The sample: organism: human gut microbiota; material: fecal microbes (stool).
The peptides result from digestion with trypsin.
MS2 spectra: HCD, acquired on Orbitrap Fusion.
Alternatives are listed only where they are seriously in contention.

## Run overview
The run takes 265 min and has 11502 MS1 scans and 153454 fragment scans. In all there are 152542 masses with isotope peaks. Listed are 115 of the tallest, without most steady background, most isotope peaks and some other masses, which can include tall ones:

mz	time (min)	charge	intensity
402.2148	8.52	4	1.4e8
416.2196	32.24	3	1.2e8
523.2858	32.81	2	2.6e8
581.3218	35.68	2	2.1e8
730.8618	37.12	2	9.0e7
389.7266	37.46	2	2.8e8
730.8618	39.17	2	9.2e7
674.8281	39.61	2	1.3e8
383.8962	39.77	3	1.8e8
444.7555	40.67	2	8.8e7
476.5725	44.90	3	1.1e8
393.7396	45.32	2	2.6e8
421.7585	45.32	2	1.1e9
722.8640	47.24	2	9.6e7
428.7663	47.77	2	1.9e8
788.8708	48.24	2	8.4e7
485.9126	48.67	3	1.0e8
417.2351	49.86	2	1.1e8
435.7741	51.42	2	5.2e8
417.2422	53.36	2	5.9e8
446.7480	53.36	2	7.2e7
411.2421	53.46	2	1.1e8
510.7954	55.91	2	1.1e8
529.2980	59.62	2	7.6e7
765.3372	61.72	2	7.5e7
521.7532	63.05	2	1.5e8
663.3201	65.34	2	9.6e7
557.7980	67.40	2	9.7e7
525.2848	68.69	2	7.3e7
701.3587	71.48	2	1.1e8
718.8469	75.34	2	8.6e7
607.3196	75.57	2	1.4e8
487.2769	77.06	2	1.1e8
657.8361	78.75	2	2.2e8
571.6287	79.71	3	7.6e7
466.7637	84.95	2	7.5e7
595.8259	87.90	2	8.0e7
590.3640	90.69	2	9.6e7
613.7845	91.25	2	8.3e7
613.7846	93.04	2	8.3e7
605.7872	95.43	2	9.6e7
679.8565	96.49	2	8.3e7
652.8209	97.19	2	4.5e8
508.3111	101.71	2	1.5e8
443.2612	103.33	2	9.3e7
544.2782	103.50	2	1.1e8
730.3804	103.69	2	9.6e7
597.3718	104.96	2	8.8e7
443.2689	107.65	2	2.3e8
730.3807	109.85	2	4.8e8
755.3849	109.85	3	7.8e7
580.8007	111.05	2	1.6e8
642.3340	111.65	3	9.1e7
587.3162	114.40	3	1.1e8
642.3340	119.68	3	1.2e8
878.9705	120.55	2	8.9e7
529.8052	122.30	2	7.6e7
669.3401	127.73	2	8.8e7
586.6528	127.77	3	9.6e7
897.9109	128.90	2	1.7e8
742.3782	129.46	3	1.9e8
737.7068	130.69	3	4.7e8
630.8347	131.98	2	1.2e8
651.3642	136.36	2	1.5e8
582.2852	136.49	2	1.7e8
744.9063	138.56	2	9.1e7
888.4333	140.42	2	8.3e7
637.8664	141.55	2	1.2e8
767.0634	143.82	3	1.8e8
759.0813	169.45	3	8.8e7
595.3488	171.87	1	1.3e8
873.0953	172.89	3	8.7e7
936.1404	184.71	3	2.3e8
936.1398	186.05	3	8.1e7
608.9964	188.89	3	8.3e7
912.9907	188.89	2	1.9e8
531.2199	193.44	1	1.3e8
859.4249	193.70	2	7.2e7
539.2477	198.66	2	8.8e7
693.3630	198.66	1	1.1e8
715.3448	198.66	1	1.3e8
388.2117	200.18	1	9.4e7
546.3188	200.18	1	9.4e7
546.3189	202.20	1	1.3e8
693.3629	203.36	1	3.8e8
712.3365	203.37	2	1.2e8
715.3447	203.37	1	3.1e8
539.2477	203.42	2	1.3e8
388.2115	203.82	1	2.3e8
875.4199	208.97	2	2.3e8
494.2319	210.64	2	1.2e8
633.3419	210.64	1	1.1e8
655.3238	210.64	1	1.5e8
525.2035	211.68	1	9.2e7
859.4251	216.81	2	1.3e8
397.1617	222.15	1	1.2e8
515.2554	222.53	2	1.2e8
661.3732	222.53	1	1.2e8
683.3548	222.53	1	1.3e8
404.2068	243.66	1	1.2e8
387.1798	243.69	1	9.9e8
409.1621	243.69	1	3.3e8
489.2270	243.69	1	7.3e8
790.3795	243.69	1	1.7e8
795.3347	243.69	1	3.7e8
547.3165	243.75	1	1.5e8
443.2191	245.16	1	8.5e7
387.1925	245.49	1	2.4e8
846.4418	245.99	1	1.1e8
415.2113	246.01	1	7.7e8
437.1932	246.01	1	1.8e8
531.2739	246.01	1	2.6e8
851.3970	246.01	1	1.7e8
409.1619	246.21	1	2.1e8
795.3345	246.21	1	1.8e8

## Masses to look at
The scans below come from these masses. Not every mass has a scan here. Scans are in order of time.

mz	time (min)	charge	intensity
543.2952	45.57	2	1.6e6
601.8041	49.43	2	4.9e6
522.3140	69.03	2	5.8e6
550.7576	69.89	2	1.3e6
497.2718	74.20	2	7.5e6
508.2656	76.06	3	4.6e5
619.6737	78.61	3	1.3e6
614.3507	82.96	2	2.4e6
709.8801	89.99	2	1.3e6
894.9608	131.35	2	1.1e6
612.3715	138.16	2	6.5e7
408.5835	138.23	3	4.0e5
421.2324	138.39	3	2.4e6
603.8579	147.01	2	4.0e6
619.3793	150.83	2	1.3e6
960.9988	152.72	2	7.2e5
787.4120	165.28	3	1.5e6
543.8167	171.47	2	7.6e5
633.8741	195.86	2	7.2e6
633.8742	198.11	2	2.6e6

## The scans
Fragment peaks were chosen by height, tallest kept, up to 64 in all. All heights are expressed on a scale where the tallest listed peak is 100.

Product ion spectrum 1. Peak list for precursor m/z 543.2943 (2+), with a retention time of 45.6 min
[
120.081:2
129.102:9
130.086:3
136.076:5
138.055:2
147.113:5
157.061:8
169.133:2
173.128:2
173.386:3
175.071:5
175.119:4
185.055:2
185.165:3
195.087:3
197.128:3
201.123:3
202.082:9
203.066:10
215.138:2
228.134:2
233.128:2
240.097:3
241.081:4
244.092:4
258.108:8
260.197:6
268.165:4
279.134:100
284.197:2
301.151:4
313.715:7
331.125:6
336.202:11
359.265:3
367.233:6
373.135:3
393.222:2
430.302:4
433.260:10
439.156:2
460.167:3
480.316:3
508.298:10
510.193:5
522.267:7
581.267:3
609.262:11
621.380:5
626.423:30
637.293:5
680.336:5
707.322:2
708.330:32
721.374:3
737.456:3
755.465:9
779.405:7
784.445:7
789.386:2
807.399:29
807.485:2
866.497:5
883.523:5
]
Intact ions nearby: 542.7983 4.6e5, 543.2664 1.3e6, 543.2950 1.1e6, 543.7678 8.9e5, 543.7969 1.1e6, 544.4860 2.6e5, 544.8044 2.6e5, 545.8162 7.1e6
Match: SDQEPVAVLK [99%]
Ions assigned: [(129.102, "y1-H2O"), (130.086, "y1-NH3"), (147.113, "y1"), (175.071, "a2"), (185.055, "b2-H2O"), (203.066, "b2"), (260.197, "y2"), (268.165, "int. PVA"), (284.197, "int. AVL"), (313.715, "y6++"), (331.125, "b3"), (359.265, "y3"), (367.233, "int. PVAV"), (373.135, "int. DQE"), (430.302, "y4"), (433.260, "y8-H2O++"), (460.167, "b4"), (480.316, "int. PVAVL"), (626.423, "y6"), (737.456, "y7-H2O"), (755.465, "y7"), (866.497, "y8-NH3"), (883.523, "y8")]

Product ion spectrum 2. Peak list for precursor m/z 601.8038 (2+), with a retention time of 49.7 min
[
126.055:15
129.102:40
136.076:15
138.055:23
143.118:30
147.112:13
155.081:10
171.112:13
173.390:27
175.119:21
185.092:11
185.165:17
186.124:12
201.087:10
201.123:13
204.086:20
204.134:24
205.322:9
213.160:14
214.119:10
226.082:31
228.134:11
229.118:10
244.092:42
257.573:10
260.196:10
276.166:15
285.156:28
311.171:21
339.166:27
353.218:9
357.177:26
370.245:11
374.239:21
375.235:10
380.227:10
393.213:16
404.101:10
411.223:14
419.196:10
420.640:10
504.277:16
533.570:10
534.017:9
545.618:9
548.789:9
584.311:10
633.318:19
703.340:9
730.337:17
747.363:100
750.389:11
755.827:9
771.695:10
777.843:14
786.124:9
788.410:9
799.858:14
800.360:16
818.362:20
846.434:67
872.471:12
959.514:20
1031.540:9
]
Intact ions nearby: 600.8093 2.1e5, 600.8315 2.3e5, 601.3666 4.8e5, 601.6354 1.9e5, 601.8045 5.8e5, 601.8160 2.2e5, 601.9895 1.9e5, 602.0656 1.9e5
Match: ENLVNEEVTR [99%]
Ions assigned: [(175.119, "y1"), (226.082, "b2-H2O"), (244.092, "b2"), (276.166, "y2"), (339.166, "b3-H2O"), (357.177, "b3"), (375.235, "y3"), (504.277, "y4"), (633.318, "y5"), (730.337, "y6-NH3"), (747.363, "y6"), (846.434, "y7"), (959.514, "y8")]

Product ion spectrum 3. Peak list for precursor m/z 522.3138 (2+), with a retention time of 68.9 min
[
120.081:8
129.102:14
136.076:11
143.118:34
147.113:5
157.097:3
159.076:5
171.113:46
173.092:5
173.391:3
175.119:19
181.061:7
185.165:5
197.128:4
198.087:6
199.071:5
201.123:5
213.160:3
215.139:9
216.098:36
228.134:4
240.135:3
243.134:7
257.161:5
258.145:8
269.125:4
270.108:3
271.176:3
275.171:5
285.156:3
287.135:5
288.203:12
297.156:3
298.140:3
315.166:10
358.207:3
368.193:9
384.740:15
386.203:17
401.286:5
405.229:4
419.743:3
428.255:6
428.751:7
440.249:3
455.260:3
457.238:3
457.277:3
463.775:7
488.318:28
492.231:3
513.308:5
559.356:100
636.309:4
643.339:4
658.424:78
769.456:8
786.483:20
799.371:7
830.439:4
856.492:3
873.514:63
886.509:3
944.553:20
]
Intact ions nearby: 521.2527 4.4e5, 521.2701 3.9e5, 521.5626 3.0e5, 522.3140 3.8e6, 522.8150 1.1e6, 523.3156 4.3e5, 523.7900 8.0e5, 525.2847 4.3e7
Match: VASQVASILR [99%]
Ions assigned: [(143.118, "a2"), (159.076, "int. AS"), (171.113, "b2"), (175.119, "y1"), (198.087, "int. SQ-H2O"), (201.123, "int. SI"), (216.098, "int. SQ"), (228.134, "int. QV"), (240.135, "b3-H2O"), (258.145, "b3"), (269.125, "int. ASQ-H2O"), (271.176, "y2-NH3"), (287.135, "int. ASQ"), (288.203, "y2"), (297.156, "int. SQV-H2O"), (315.166, "int. SQV"), (358.207, "a4"), (368.193, "b4-H2O"), (384.740, "y7-H2O++"), (386.203, "b4"), (401.286, "y3"), (428.255, "y8-H2O++"), (428.751, "y8-NH3++"), (463.775, "y9-H2O++"), (488.318, "y4"), (513.308, "precursor-H2O++"), (559.356, "y5"), (643.339, "b7"), (658.424, "y6"), (769.456, "y7-NH3"), (786.483, "y7"), (856.492, "y8-NH3"), (873.514, "y8"), (944.553, "y9")]

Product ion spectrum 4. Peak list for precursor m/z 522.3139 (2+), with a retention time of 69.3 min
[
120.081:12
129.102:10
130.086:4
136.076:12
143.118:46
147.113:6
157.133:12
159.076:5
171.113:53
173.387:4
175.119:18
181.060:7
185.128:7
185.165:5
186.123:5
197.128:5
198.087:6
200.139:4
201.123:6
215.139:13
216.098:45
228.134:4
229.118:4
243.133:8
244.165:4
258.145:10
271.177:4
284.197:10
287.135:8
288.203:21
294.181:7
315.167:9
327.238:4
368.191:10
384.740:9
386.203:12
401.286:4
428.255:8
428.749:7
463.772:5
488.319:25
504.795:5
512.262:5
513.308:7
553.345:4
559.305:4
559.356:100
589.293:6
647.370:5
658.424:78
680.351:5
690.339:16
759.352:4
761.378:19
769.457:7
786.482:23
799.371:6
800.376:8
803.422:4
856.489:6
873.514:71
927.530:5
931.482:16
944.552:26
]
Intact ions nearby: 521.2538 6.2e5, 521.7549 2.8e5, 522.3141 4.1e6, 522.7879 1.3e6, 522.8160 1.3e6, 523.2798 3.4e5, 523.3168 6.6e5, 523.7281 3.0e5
Same precursor as scan 3 and at about the same time. Shared peaks include scan 3's y2, y3, y4, y5, y6, y7, y8 and y9.
Match: VASQVASILR [99%]
Ions assigned: [(143.118, "a2"), (159.076, "int. AS"), (171.113, "b2"), (175.119, "y1"), (198.087, "int. SQ-H2O"), (200.139, "int. QV-CO"), (201.123, "int. SI"), (216.098, "int. SQ"), (228.134, "int. QV"), (258.145, "b3"), (271.177, "y2-NH3"), (287.135, "int. ASQ"), (288.203, "y2"), (315.167, "int. SQV"), (368.191, "b4-H2O"), (384.740, "y7-H2O++"), (386.203, "b4"), (401.286, "y3"), (428.255, "y8-H2O++"), (428.749, "y8-NH3++"), (463.772, "y9-H2O++"), (488.319, "y4"), (513.308, "precursor-H2O++"), (559.356, "y5"), (658.424, "y6"), (769.457, "y7-NH3"), (786.482, "y7"), (856.489, "y8-NH3"), (873.514, "y8"), (927.530, "y9-NH3"), (944.552, "y9")]

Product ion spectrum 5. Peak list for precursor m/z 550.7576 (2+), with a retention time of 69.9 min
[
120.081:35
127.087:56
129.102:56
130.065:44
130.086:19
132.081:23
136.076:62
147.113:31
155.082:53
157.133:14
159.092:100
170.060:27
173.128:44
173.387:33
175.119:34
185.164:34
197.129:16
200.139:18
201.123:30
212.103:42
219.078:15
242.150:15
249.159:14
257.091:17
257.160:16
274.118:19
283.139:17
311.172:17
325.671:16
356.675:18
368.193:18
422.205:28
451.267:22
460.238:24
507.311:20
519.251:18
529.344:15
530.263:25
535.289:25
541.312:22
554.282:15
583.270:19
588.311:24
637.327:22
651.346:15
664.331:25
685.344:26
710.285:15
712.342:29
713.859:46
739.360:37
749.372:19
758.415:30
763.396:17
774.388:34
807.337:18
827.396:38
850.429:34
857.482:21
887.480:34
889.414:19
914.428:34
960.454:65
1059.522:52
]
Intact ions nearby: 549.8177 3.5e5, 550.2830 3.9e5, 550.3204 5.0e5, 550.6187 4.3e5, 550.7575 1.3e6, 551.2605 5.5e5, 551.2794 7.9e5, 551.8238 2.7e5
Match: WSYELM[Oxidation]QK [99%]
Ions assigned: [(129.102, "y1-H2O"), (130.086, "y1-NH3"), (136.076, "immonium Y"), (147.113, "y1"), (159.092, "immonium W"), (257.160, "y2-H2O"), (274.118, "b2"), (422.205, "y3"), (535.289, "y4"), (664.331, "y5"), (763.396, "y6-CH4SO"), (827.396, "y6"), (850.429, "y7-CH4SO"), (914.428, "y7")]

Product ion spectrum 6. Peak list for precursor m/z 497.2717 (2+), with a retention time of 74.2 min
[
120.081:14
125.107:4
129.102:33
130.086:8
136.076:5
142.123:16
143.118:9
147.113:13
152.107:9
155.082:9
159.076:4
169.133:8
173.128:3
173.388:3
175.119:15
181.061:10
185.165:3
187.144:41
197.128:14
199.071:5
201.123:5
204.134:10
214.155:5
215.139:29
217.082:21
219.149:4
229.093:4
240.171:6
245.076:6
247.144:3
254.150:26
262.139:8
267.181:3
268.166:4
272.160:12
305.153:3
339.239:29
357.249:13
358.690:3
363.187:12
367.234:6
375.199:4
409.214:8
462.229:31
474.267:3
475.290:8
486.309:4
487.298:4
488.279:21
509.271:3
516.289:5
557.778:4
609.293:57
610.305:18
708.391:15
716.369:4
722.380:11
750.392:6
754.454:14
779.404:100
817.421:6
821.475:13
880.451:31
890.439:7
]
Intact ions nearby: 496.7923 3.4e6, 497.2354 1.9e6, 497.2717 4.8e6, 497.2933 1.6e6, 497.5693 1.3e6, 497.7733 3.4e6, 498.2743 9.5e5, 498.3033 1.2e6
Match: LTGLFSAER [99%]
Ions assigned: [(120.081, "immonium F"), (159.076, "int. TG"), (175.119, "y1"), (187.144, "a2"), (197.128, "b2-H2O"), (215.139, "b2"), (254.150, "b3-H2O"), (272.160, "b3"), (305.153, "y5++"), (367.234, "b4-H2O"), (375.199, "y3"), (462.229, "y4"), (609.293, "y5"), (722.380, "y6"), (779.404, "y7"), (880.451, "y8")]

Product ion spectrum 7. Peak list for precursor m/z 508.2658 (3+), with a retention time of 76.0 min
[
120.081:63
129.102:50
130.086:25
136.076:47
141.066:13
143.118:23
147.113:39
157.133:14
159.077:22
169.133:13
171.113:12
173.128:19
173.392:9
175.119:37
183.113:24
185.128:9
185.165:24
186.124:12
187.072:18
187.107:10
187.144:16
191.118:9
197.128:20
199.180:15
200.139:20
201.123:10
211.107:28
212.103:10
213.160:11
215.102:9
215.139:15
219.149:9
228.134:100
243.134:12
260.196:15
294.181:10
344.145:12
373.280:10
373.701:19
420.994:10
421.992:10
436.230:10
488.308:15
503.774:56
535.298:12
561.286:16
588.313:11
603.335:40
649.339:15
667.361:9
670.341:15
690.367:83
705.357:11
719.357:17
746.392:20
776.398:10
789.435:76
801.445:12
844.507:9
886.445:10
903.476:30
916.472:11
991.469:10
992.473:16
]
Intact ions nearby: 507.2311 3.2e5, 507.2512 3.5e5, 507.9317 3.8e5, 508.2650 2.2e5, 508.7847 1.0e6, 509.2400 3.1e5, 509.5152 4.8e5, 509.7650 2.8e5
Match: KEGYGVAAPNVFNR at M+1 [90%]
Ions assigned: [(120.081, "immonium F"), (136.076, "immonium Y"), (175.119, "y1"), (373.701, "y6++"), (436.230, "y3"), (535.298, "y4"), (649.339, "y5"), (705.357, "b7"), (746.392, "y6"), (776.398, "b8")]

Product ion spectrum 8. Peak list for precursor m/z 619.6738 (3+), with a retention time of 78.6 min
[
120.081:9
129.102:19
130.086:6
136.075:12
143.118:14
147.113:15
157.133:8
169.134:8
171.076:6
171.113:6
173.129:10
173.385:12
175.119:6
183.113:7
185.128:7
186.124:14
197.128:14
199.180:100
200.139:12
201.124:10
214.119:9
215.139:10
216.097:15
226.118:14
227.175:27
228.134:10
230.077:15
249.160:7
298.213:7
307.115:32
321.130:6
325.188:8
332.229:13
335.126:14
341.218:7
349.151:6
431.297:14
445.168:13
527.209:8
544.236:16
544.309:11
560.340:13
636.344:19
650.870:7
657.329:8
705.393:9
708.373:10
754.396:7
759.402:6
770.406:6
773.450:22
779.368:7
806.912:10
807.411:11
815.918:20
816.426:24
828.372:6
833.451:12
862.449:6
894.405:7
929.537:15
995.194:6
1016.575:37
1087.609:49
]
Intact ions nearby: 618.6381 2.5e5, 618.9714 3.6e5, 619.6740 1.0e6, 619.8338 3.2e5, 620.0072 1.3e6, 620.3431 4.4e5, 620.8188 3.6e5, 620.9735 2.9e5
Match: LINTDNVASGVNVEVGKK [99%]
Ions assigned: [(129.102, "y1-H2O"), (130.086, "y1-NH3"), (143.118, "int. VA-CO"), (147.113, "y1"), (171.113, "int. VA"), (186.124, "int. GK"), (199.180, "a2"), (200.139, "int. IN-CO"), (214.119, "int. NV"), (216.097, "int. NT"), (227.175, "b2"), (228.134, "int. IN"), (230.077, "int. DN"), (332.229, "y3"), (341.218, "b3"), (431.297, "y4"), (445.168, "int. NTDN"), (544.309, "y11++"), (560.340, "y5"), (650.870, "y13++"), (708.373, "y14++"), (770.406, "b7"), (773.450, "y7"), (806.912, "y16-H2O++"), (807.411, "y16-NH3++"), (815.918, "y16++"), (816.426, "y16++ isotope"), (929.537, "y9"), (1016.575, "y10"), (1087.609, "y11")]

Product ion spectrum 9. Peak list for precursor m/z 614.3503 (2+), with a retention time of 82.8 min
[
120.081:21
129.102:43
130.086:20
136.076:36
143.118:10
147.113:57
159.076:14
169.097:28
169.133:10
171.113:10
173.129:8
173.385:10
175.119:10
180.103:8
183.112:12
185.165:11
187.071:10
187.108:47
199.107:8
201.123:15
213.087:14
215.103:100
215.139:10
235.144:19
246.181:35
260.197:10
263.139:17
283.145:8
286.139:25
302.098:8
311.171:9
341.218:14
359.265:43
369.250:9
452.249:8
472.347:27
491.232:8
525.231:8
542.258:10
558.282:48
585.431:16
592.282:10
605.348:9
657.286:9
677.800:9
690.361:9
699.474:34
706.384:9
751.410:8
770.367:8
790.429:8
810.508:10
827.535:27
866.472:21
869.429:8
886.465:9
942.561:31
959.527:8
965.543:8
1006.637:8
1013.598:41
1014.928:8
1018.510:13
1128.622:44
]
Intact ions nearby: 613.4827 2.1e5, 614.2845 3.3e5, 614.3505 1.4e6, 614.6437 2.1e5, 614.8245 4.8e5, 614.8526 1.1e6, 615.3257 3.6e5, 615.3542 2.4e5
Match: VDADQNIILVK [99%]
Ions assigned: [(129.102, "y1-H2O"), (130.086, "y1-NH3"), (147.113, "y1"), (159.076, "int. DA-CO"), (187.071, "int. DA"), (187.108, "a2"), (215.103, "b2"), (246.181, "y2"), (286.139, "b3"), (302.098, "int. DAD"), (341.218, "int. NII"), (359.265, "y3"), (472.347, "y4"), (585.431, "y5"), (605.348, "precursor-H2O++"), (699.474, "y6"), (810.508, "y7-NH3"), (827.535, "y7"), (869.429, "b8"), (942.561, "y8"), (1013.598, "y9"), (1128.622, "y10")]

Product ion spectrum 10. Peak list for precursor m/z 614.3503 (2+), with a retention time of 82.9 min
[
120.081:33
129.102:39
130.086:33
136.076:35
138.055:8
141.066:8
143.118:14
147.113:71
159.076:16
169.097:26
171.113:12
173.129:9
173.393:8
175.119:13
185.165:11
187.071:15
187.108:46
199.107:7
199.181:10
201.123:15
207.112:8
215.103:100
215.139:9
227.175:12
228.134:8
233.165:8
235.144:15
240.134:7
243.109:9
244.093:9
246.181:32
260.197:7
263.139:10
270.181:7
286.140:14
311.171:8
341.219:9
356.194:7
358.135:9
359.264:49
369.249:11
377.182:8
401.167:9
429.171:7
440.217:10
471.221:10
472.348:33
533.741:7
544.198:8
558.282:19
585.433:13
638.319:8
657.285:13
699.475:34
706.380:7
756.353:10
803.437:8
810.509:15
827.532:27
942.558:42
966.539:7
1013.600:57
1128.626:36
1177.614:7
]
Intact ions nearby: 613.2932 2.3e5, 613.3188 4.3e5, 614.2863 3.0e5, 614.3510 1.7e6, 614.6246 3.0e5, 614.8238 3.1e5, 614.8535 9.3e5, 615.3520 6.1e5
Same precursor as scan 9 and at about the same time. The peaks in common include scan 9's y3, y4, y5, y6, y7, y8, y9 and y10.
Match: VDADQNIILVK [99%]
Ions assigned: [(129.102, "y1-H2O"), (130.086, "y1-NH3"), (147.113, "y1"), (159.076, "int. DA-CO"), (187.071, "int. DA"), (187.108, "a2"), (199.181, "int. II-CO"), (215.103, "b2"), (227.175, "int. II"), (228.134, "int. NI"), (243.109, "int. QN"), (244.093, "int. DQ"), (246.181, "y2"), (286.140, "b3"), (341.219, "int. NII"), (356.194, "int. QNI"), (358.135, "int. DQN"), (359.264, "y3"), (401.167, "b4"), (429.171, "int. ADQN"), (471.221, "int. DQNI"), (472.348, "y4"), (585.433, "y5"), (699.475, "y6"), (756.353, "b7"), (810.509, "y7-NH3"), (827.532, "y7"), (942.558, "y8"), (1013.600, "y9"), (1128.626, "y10")]

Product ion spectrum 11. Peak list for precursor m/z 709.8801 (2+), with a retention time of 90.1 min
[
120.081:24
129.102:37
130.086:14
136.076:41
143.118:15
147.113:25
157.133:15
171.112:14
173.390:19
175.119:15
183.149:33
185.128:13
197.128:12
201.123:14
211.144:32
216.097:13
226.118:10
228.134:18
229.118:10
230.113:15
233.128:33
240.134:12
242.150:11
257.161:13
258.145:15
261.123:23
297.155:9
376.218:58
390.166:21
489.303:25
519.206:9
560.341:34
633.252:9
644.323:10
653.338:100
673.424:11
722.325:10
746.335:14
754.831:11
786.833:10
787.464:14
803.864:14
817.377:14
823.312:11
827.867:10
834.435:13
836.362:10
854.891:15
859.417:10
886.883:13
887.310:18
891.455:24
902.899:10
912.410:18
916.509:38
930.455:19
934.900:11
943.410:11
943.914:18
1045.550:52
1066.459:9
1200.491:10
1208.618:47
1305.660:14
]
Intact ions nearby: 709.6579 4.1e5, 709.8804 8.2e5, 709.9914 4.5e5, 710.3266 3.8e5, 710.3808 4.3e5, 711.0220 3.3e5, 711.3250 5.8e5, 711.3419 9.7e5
Match: LPYEENIAITQK [99%]
Ions assigned: [(129.102, "y1-H2O"), (130.086, "y1-NH3"), (136.076, "immonium Y"), (147.113, "y1"), (157.133, "int. IA-CO"), (183.149, "a2"), (185.128, "int. IA"), (211.144, "b2"), (228.134, "int. NI"), (230.113, "int. TQ"), (233.128, "int. PY-CO"), (257.161, "y2-H2O"), (258.145, "y2-NH3"), (261.123, "int. PY"), (376.218, "y3"), (390.166, "int. PYE"), (489.303, "y4"), (519.206, "int. PYEE"), (560.341, "y5"), (633.252, "int. PYEEN"), (653.338, "y11++"), (673.424, "y6"), (746.335, "b6"), (787.464, "y7"), (859.417, "b7"), (916.509, "y8"), (930.455, "b8"), (1045.550, "y9"), (1208.618, "y10"), (1305.660, "y11")]

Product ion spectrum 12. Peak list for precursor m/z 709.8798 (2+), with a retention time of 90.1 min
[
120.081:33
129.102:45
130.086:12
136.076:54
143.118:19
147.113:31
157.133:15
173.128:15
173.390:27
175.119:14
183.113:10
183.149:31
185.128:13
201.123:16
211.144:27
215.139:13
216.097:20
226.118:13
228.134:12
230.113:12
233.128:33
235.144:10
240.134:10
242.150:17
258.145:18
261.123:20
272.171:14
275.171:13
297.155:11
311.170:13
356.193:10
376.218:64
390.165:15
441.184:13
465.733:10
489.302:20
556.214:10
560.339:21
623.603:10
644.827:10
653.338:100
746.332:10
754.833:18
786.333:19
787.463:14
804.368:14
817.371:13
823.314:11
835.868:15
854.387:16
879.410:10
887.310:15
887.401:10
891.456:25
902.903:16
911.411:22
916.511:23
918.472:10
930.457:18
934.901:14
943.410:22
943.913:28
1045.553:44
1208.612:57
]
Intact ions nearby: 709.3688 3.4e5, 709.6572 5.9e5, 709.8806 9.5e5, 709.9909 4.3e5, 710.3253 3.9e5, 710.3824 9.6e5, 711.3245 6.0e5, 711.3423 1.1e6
Same precursor as scan 11 and at about the same time. The peaks in common include scan 11's y3, y4, y5, y7, y8, y9, y10 and y11++.
Match: LPYEENIAITQK [99%]
Ions assigned: [(129.102, "y1-H2O"), (130.086, "y1-NH3"), (136.076, "immonium Y"), (147.113, "y1"), (157.133, "int. IA-CO"), (183.149, "a2"), (185.128, "int. IA"), (211.144, "b2"), (215.139, "int. IT"), (228.134, "int. NI"), (230.113, "int. TQ"), (233.128, "int. PY-CO"), (258.145, "y2-NH3"), (261.123, "int. PY"), (275.171, "y2"), (356.193, "b3-H2O"), (376.218, "y3"), (390.165, "int. PYE"), (489.302, "y4"), (560.339, "y5"), (644.827, "y11-NH3++"), (653.338, "y11++"), (746.332, "b6"), (787.463, "y7"), (916.511, "y8"), (930.457, "b8"), (1045.553, "y9"), (1208.612, "y10")]
Further peaks fit a co-eluting peptide: AGINTVEELANKSEDDM[Oxidation]M[Oxidation]K (3+, m/z 709.66): b3 242.150, y3 441.184, y4 556.214, y7 887.310

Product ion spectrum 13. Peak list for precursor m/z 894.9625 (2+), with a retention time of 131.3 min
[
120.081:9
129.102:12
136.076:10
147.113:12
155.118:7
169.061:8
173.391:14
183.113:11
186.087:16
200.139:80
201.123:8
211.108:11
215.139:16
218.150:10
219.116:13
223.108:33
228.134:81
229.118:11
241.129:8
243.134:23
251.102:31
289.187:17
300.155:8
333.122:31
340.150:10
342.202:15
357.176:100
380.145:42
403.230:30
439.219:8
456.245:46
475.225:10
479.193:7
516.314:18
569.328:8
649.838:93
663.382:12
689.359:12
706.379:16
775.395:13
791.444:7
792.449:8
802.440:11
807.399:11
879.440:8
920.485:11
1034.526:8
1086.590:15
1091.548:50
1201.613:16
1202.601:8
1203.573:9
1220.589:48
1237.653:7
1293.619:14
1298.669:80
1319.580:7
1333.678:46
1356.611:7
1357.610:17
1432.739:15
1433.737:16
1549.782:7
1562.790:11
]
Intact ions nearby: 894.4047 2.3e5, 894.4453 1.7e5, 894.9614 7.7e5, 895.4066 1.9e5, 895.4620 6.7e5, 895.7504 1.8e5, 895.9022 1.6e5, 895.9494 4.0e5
Match: NIEVLEGNEQFINAAK [99%]
Ions assigned: [(120.081, "immonium F"), (129.102, "y1-H2O"), (147.113, "y1"), (186.087, "int. NA"), (200.139, "a2"), (201.123, "y2-NH3"), (211.108, "b2-NH3"), (215.139, "int. IE-CO"), (218.150, "y2"), (228.134, "b2"), (229.118, "int. EV"), (243.134, "int. IE"), (289.187, "y3"), (300.155, "int. LEG"), (340.150, "b3-NH3"), (342.202, "int. IEV"), (357.176, "b3"), (403.230, "y4"), (439.219, "b4-NH3"), (456.245, "b4"), (516.314, "y5"), (569.328, "b5"), (663.382, "y6"), (791.444, "y7"), (920.485, "y8"), (1034.526, "y9"), (1091.548, "y10"), (1203.573, "y11-NH3"), (1220.589, "y11"), (1333.678, "y12"), (1432.739, "y13"), (1433.737, "y13 isotope")]

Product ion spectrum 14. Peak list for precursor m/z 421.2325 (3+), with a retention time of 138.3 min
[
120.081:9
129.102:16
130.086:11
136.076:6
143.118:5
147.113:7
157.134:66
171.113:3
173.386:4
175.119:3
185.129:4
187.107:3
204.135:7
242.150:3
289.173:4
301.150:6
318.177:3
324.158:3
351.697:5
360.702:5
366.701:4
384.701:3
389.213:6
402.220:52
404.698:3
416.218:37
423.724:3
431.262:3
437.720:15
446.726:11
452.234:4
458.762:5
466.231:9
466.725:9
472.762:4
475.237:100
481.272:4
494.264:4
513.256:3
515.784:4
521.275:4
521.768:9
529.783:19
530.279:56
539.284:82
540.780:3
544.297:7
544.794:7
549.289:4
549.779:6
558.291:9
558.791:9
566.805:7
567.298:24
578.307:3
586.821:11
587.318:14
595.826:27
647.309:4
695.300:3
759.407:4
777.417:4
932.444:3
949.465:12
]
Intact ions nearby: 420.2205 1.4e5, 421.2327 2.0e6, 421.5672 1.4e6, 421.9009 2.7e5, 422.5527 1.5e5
Match: AIGLVIPELNGK with a calcium ion in place of two protons (+37.947 Da) (unlocalised) [90%]
Ions assigned: [(129.102, "y1-H2O"), (130.086, "y1-NH3"), (147.113, "y1"), (157.134, "a2"), (185.129, "b2"), (187.107, "y2-NH3"), (204.135, "y2"), (242.150, "b3"), (301.150, "y3-NH3"), (318.177, "y3"), (404.698, "y7++"), (431.262, "y4"), (530.279, "y10-H2O++"), (539.284, "y10++"), (586.821, "y11-H2O++"), (587.318, "y11-NH3++"), (595.826, "y11++"), (695.300, "y6")]

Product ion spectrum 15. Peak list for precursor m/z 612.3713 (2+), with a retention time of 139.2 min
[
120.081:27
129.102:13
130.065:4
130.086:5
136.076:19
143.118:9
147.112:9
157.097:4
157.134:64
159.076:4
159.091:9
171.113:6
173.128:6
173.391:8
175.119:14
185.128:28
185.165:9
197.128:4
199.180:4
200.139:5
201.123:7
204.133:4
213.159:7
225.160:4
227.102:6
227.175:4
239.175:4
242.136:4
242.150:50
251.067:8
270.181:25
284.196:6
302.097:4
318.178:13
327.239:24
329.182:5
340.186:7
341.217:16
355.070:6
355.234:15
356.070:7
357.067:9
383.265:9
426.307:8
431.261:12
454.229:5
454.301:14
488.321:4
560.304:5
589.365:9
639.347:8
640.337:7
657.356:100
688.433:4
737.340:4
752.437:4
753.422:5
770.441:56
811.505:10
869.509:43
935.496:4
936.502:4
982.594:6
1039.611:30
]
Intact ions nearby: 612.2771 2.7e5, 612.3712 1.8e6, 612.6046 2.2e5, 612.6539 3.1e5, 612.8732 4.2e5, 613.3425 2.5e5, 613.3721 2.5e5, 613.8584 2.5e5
Against scan 14, the neutral mass is about 37.95 Da lighter. Shared peaks include that scan's b2, b3, y1, y2, y3 and y4. Moved by the same mass: scan 14's y6 to 657.356.
Match: AIGLVIPELNGK [99%]
Ions assigned: [(129.102, "y1-H2O"), (130.086, "y1-NH3"), (143.118, "int. IG-CO"), (147.112, "y1"), (157.134, "a2"), (171.113, "int. IG"), (185.128, "b2"), (185.165, "int. LV-CO"), (204.133, "y2"), (213.159, "int. LV"), (227.102, "int. PE"), (242.150, "b3"), (270.181, "int. GLV"), (284.196, "int. IGL"), (318.178, "y3"), (327.239, "a4"), (329.182, "y6++"), (340.186, "int. IPE"), (355.234, "b4"), (383.265, "int. IGLV"), (426.307, "a5"), (431.261, "y4"), (454.229, "int. PELN"), (454.301, "b5"), (560.304, "y5"), (639.347, "y6-H2O"), (657.356, "y6"), (752.437, "y7-H2O"), (770.441, "y7"), (869.509, "y8"), (982.594, "y9"), (1039.611, "y10")]

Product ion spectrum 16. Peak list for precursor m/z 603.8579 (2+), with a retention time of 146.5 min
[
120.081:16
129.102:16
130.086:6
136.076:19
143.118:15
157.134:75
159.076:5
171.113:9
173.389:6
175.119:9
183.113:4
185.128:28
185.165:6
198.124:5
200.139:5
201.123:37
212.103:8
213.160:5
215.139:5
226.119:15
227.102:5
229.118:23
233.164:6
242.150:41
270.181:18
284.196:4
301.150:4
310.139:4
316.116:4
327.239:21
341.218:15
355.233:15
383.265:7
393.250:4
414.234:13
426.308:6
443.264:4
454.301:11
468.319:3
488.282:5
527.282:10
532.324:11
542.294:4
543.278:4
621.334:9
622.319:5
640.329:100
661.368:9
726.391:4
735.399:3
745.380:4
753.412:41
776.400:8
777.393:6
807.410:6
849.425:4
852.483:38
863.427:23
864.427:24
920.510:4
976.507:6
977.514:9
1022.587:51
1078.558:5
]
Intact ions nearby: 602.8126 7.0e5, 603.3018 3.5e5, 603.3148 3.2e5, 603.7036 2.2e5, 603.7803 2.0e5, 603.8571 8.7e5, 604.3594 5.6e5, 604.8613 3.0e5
Relative to scan 15, the neutral mass is about 17.03 Da lighter. Shared peaks include scan 15's b2, b3, b4 and b5. Moved by the same mass: scan 15's y3 to 301.150, y4 to 414.234, y5 to 543.278, y6 to 640.329, y7 to 753.412.
Match: AIGLVIPELN[Ammonia-loss]GK [70%]
Ions assigned: [(129.102, "y1-H2O"), (130.086, "y1-NH3"), (143.118, "int. IG-CO"), (157.134, "a2"), (171.113, "int. IG"), (185.128, "b2"), (185.165, "int. LV-CO"), (213.160, "int. LV"), (227.102, "int. PE"), (242.150, "b3"), (270.181, "int. GLV"), (284.196, "int. IGL"), (301.150, "y3"), (327.239, "a4"), (355.233, "b4"), (383.265, "int. IGLV"), (414.234, "y4"), (426.308, "a5"), (454.301, "b5"), (543.278, "y5"), (622.319, "y6-H2O"), (640.329, "y6"), (735.399, "y7-H2O"), (753.412, "y7"), (852.483, "y8"), (1022.587, "y10")]

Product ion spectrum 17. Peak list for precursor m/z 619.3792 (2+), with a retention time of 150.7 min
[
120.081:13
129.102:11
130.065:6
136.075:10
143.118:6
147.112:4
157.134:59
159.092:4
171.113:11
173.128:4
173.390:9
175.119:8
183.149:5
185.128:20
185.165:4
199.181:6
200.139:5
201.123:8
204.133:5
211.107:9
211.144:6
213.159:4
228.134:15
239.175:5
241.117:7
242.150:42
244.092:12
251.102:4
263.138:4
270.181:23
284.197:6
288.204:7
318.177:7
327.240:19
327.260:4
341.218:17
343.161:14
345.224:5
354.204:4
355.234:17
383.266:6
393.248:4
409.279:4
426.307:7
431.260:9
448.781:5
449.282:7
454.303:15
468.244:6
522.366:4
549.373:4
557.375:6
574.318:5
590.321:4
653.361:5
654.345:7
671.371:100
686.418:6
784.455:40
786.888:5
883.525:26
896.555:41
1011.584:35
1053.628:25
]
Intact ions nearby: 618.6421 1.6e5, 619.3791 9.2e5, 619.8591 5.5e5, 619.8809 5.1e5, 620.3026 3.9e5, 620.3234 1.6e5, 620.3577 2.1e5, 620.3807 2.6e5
Against scan 15, the neutral mass is about 14.02 Da heavier. Recurring here: scan 15's b2, b3, b4, b5, y1, y2, y3 and y4. Shifted by that mass: that scan's y5 to 574.318, y6 to 671.371, y7 to 784.455, y8 to 883.525, y10 to 1053.628.
Match: AIGLVIPE[Methyl]LNGK [90%]
Ions assigned: [(129.102, "y1-H2O"), (143.118, "int. IG-CO"), (147.112, "y1"), (157.134, "a2"), (171.113, "int. IG"), (183.149, "int. IP-CO"), (185.128, "b2"), (185.165, "int. LV-CO"), (200.139, "int. LN-CO"), (204.133, "y2"), (211.144, "int. IP"), (213.159, "int. LV"), (228.134, "int. LN"), (241.117, "int. PE[Methyl]"), (242.150, "b3"), (270.181, "int. GLV"), (284.197, "int. IGL"), (318.177, "y3"), (327.240, "a4"), (354.204, "int. IPE[Methyl]"), (355.234, "b4"), (383.266, "int. IGLV"), (426.307, "a5"), (431.260, "y4"), (454.303, "b5"), (468.244, "int. PE[Methyl]LN"), (549.373, "b6-H2O"), (574.318, "y5"), (653.361, "y6-H2O"), (654.345, "y6-NH3"), (671.371, "y6"), (784.455, "y7"), (883.525, "y8"), (1053.628, "y10")]

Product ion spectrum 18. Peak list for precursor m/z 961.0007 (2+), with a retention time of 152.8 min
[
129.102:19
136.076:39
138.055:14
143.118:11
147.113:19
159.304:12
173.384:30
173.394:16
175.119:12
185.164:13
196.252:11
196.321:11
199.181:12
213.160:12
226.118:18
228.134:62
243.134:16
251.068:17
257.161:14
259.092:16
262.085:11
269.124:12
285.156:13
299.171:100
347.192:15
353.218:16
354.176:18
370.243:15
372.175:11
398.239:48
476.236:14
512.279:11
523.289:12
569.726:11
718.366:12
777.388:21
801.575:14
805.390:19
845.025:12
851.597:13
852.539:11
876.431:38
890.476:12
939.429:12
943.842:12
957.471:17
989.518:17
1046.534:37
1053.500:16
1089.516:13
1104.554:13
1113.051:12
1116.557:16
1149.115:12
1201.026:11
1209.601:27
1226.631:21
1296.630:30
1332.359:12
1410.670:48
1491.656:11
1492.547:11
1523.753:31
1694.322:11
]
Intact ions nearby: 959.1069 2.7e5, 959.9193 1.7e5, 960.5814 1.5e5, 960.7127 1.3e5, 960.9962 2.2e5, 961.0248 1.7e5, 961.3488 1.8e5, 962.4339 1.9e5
Match: INAVLNSYGIASIEEAEK [99%]
Ions assigned: [(129.102, "y1-H2O"), (136.076, "immonium Y"), (147.113, "y1"), (185.164, "int. VL-CO"), (213.160, "int. VL"), (228.134, "b2"), (243.134, "int. IE"), (259.092, "int. EE"), (285.156, "int. NAV"), (299.171, "b3"), (347.192, "y3"), (370.243, "a4"), (372.175, "int. IEE"), (398.239, "b4"), (476.236, "y4"), (718.366, "y6"), (805.390, "y7"), (876.431, "y8"), (989.518, "y9"), (1046.534, "y10"), (1209.601, "y11"), (1296.630, "y12"), (1410.670, "y13"), (1523.753, "y14")]

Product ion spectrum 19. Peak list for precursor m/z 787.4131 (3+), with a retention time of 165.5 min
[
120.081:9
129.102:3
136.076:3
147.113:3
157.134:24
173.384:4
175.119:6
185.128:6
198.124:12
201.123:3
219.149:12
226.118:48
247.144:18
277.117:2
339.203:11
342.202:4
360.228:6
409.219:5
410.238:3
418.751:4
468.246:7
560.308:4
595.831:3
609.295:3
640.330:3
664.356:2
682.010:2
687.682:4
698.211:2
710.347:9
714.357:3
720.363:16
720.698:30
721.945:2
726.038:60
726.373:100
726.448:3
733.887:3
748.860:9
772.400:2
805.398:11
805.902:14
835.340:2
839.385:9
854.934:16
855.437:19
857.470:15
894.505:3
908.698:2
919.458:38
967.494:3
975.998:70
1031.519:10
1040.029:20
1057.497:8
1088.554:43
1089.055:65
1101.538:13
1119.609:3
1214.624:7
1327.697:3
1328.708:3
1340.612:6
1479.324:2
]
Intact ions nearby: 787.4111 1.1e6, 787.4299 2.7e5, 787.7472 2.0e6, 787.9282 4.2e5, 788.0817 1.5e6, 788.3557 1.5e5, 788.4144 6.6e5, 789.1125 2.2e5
Match: AIPQLEVIRPADAFETAEAYR [99%]
Ions assigned: [(120.081, "immonium F"), (136.076, "immonium Y"), (157.134, "a2"), (175.119, "y1"), (185.128, "b2"), (339.203, "int. IPQ"), (342.202, "int. LEV"), (409.219, "y3"), (410.238, "b4"), (468.246, "int. PQLE"), (609.295, "y5"), (710.347, "y6"), (726.038, "y19+++"), (726.373, "y19+++ isotope"), (748.860, "y13++"), (805.398, "y14++"), (805.902, "y14++ isotope"), (839.385, "y7"), (854.934, "y15++"), (855.437, "y15++ isotope"), (919.458, "y16++"), (967.494, "b18-H2O++"), (975.998, "y17++"), (1031.519, "y18-NH3++"), (1040.029, "y18++"), (1057.497, "y9"), (1088.554, "y19++"), (1089.055, "y19++ isotope"), (1340.612, "y12")]

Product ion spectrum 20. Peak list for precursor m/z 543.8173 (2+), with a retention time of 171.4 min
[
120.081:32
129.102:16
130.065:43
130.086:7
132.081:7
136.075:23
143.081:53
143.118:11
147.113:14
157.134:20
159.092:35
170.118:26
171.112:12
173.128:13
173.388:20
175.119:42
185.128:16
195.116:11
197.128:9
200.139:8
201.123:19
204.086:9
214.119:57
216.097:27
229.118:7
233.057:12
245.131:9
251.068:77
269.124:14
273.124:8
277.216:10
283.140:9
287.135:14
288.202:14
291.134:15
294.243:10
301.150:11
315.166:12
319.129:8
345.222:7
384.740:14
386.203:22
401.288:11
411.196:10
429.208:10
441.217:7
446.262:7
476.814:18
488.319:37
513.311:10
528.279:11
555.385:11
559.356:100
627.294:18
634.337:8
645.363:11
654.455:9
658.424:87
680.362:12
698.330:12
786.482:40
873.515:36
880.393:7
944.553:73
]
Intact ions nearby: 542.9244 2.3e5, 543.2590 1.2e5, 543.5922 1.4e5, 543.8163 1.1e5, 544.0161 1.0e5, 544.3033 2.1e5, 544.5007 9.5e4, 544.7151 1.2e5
Against scan 4, the neutral mass is about 43.01 Da heavier. The peaks in common include that scan's y2, y3, y4, y5, y6, y7, y8 and y9. Shifted by that mass: that scan's b2 to 214.119, b3 to 301.150, b4 to 429.208.
Match: [Carbamyl]-VASQVASILR [85%]
Ions assigned: [(143.081, "b1"), (143.118, "int. VA-CO"), (171.112, "int. VA"), (173.128, "int. SI-CO"), (175.119, "y1"), (201.123, "int. SI"), (214.119, "b2"), (216.097, "int. SQ"), (269.124, "int. ASQ-H2O"), (283.140, "b3-H2O"), (287.135, "int. ASQ"), (288.202, "y2"), (301.150, "b3"), (315.166, "int. SQV"), (384.740, "y7-H2O++"), (386.203, "int. ASQV"), (401.288, "y3"), (411.196, "b4-H2O"), (429.208, "b4"), (488.319, "y4"), (528.279, "b5"), (559.356, "y5"), (658.424, "y6"), (786.482, "y7"), (873.515, "y8"), (944.553, "y9")]

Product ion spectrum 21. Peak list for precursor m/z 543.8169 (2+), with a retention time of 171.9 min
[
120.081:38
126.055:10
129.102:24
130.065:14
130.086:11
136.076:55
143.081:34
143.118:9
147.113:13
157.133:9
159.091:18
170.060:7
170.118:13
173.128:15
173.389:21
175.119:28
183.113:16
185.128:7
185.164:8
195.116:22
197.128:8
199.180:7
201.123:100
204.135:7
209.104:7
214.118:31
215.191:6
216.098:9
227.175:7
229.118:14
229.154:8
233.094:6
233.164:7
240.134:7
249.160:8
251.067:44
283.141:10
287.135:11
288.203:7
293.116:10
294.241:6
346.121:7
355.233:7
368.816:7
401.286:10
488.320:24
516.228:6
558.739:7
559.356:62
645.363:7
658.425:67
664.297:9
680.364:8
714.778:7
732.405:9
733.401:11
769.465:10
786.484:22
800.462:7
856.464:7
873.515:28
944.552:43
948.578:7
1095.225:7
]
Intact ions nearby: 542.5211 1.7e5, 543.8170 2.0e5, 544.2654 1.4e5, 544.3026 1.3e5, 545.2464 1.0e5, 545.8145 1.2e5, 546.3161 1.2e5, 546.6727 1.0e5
The same precursor as scan 20 and at about the same time. Recurring here: that scan's y2, y3, y4, y5, y6, y7, y8 and y9.
Match: [Carbamyl]-VASQVASILR [85%]
Ions assigned: [(143.081, "b1"), (175.119, "y1"), (214.118, "b2"), (283.141, "b3-H2O"), (287.135, "int. ASQ"), (288.203, "y2"), (401.286, "y3"), (488.320, "y4"), (559.356, "y5"), (658.425, "y6"), (786.484, "y7"), (873.515, "y8"), (944.552, "y9")]

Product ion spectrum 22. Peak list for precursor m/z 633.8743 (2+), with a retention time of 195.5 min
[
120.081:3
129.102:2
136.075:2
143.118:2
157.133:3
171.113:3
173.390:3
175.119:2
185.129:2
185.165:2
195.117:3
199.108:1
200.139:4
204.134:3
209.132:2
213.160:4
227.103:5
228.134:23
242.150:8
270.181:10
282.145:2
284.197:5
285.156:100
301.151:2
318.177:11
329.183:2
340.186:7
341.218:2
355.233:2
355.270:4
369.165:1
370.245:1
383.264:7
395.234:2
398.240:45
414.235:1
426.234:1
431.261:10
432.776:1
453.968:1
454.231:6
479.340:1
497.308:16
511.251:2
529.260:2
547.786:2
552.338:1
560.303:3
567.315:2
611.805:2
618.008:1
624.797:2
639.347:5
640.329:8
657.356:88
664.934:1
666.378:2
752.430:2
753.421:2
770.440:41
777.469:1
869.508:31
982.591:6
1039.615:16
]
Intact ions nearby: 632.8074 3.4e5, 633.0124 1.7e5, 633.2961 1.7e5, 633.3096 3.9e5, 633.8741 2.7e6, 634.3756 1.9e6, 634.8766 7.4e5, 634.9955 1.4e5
Against scan 15, the neutral mass is about 43.01 Da heavier. Recurring here: scan 15's y4, y5, y6, y6++, y7, y8, y9 and y10. Moved by the same mass: that scan's b2 to 228.134, b3 to 285.156, b4 to 398.240, b5 to 497.308.
Match: [Carbamyl]-AIGLVIPELNGK [90%]
Ions assigned: [(129.102, "y1-H2O"), (143.118, "int. IG-CO"), (171.113, "int. IG"), (185.165, "int. LV-CO"), (199.108, "int. PE-CO"), (200.139, "a2"), (204.134, "y2"), (213.160, "int. LV"), (227.103, "int. PE"), (228.134, "b2"), (270.181, "int. GLV"), (284.197, "int. IGL"), (285.156, "b3"), (301.151, "y3-NH3"), (318.177, "y3"), (329.183, "y6++"), (340.186, "int. IPE"), (370.245, "a4"), (383.264, "int. IGLV"), (398.240, "b4"), (414.235, "y4-NH3"), (431.261, "y4"), (454.231, "int. PELN"), (497.308, "b5"), (511.251, "int. PELNG"), (560.303, "y5"), (639.347, "y6-H2O"), (640.329, "y6-NH3"), (657.356, "y6"), (752.430, "y7-H2O"), (770.440, "y7"), (869.508, "y8"), (982.591, "y9"), (1039.615, "y10")]

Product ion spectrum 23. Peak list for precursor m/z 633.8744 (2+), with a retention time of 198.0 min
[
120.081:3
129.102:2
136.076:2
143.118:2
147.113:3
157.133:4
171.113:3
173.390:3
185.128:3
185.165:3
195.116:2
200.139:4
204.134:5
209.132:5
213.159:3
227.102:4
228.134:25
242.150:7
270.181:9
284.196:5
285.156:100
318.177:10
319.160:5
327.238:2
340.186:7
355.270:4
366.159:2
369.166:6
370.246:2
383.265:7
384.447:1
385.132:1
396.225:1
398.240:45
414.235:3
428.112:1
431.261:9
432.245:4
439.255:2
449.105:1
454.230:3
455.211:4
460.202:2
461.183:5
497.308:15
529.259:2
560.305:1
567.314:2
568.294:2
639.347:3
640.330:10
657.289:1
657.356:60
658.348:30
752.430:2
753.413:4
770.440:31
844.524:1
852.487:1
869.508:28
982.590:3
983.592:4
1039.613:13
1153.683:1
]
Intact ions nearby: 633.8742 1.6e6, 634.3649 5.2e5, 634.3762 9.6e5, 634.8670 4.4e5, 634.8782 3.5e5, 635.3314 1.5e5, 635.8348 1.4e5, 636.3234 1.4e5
Same precursor as scan 22, but 3 min later. The peaks in common include that scan's y3, y4, y5, y6, y7, y8, y9 and y10.
Match: [Carbamyl]-AIGLVIPELNGK [90%]
Ions assigned: [(129.102, "y1-H2O"), (143.118, "int. IG-CO"), (147.113, "y1"), (171.113, "int. IG"), (185.165, "int. LV-CO"), (200.139, "a2"), (204.134, "y2"), (213.159, "int. LV"), (227.102, "int. PE"), (228.134, "b2"), (270.181, "int. GLV"), (284.196, "int. IGL"), (285.156, "b3"), (318.177, "y3"), (340.186, "int. IPE"), (370.246, "a4"), (383.265, "int. IGLV"), (398.240, "b4"), (414.235, "y4-NH3"), (431.261, "y4"), (439.255, "int. VIPE"), (454.230, "int. PELN"), (497.308, "b5"), (560.305, "y5"), (639.347, "y6-H2O"), (640.330, "y6-NH3"), (657.356, "y6"), (752.430, "y7-H2O"), (753.413, "y7-NH3"), (770.440, "y7"), (852.487, "y8-NH3"), (869.508, "y8"), (982.590, "y9"), (983.592, "y9 isotope"), (1039.613, "y10")]

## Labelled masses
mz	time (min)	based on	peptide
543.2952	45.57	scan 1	SDQEPVAVLK
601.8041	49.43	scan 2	ENLVNEEVTR
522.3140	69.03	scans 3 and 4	VASQVASILR
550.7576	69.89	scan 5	WSYELM[Oxidation]QK
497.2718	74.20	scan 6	LTGLFSAER
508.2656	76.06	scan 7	KEGYGVAAPNVFNR at M+1
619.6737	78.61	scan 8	LINTDNVASGVNVEVGKK
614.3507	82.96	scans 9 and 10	VDADQNIILVK
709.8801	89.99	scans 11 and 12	LPYEENIAITQK
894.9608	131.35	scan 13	NIEVLEGNEQFINAAK
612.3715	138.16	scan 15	AIGLVIPELNGK
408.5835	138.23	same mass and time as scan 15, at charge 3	AIGLVIPELNGK
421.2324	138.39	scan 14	AIGLVIPELNGK + a calcium ion in place of two protons (+37.947 Da) (site open)
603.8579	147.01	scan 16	AIGLVIPELN[Ammonia-loss]GK (uncertain)
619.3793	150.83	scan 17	AIGLVIPE[Methyl]LNGK
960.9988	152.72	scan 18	INAVLNSYGIASIEEAEK
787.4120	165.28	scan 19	AIPQLEVIRPADAFETAEAYR
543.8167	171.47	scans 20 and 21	[Carbamyl]-VASQVASILR
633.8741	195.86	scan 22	[Carbamyl]-AIGLVIPELNGK
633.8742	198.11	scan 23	[Carbamyl]-AIGLVIPELNGK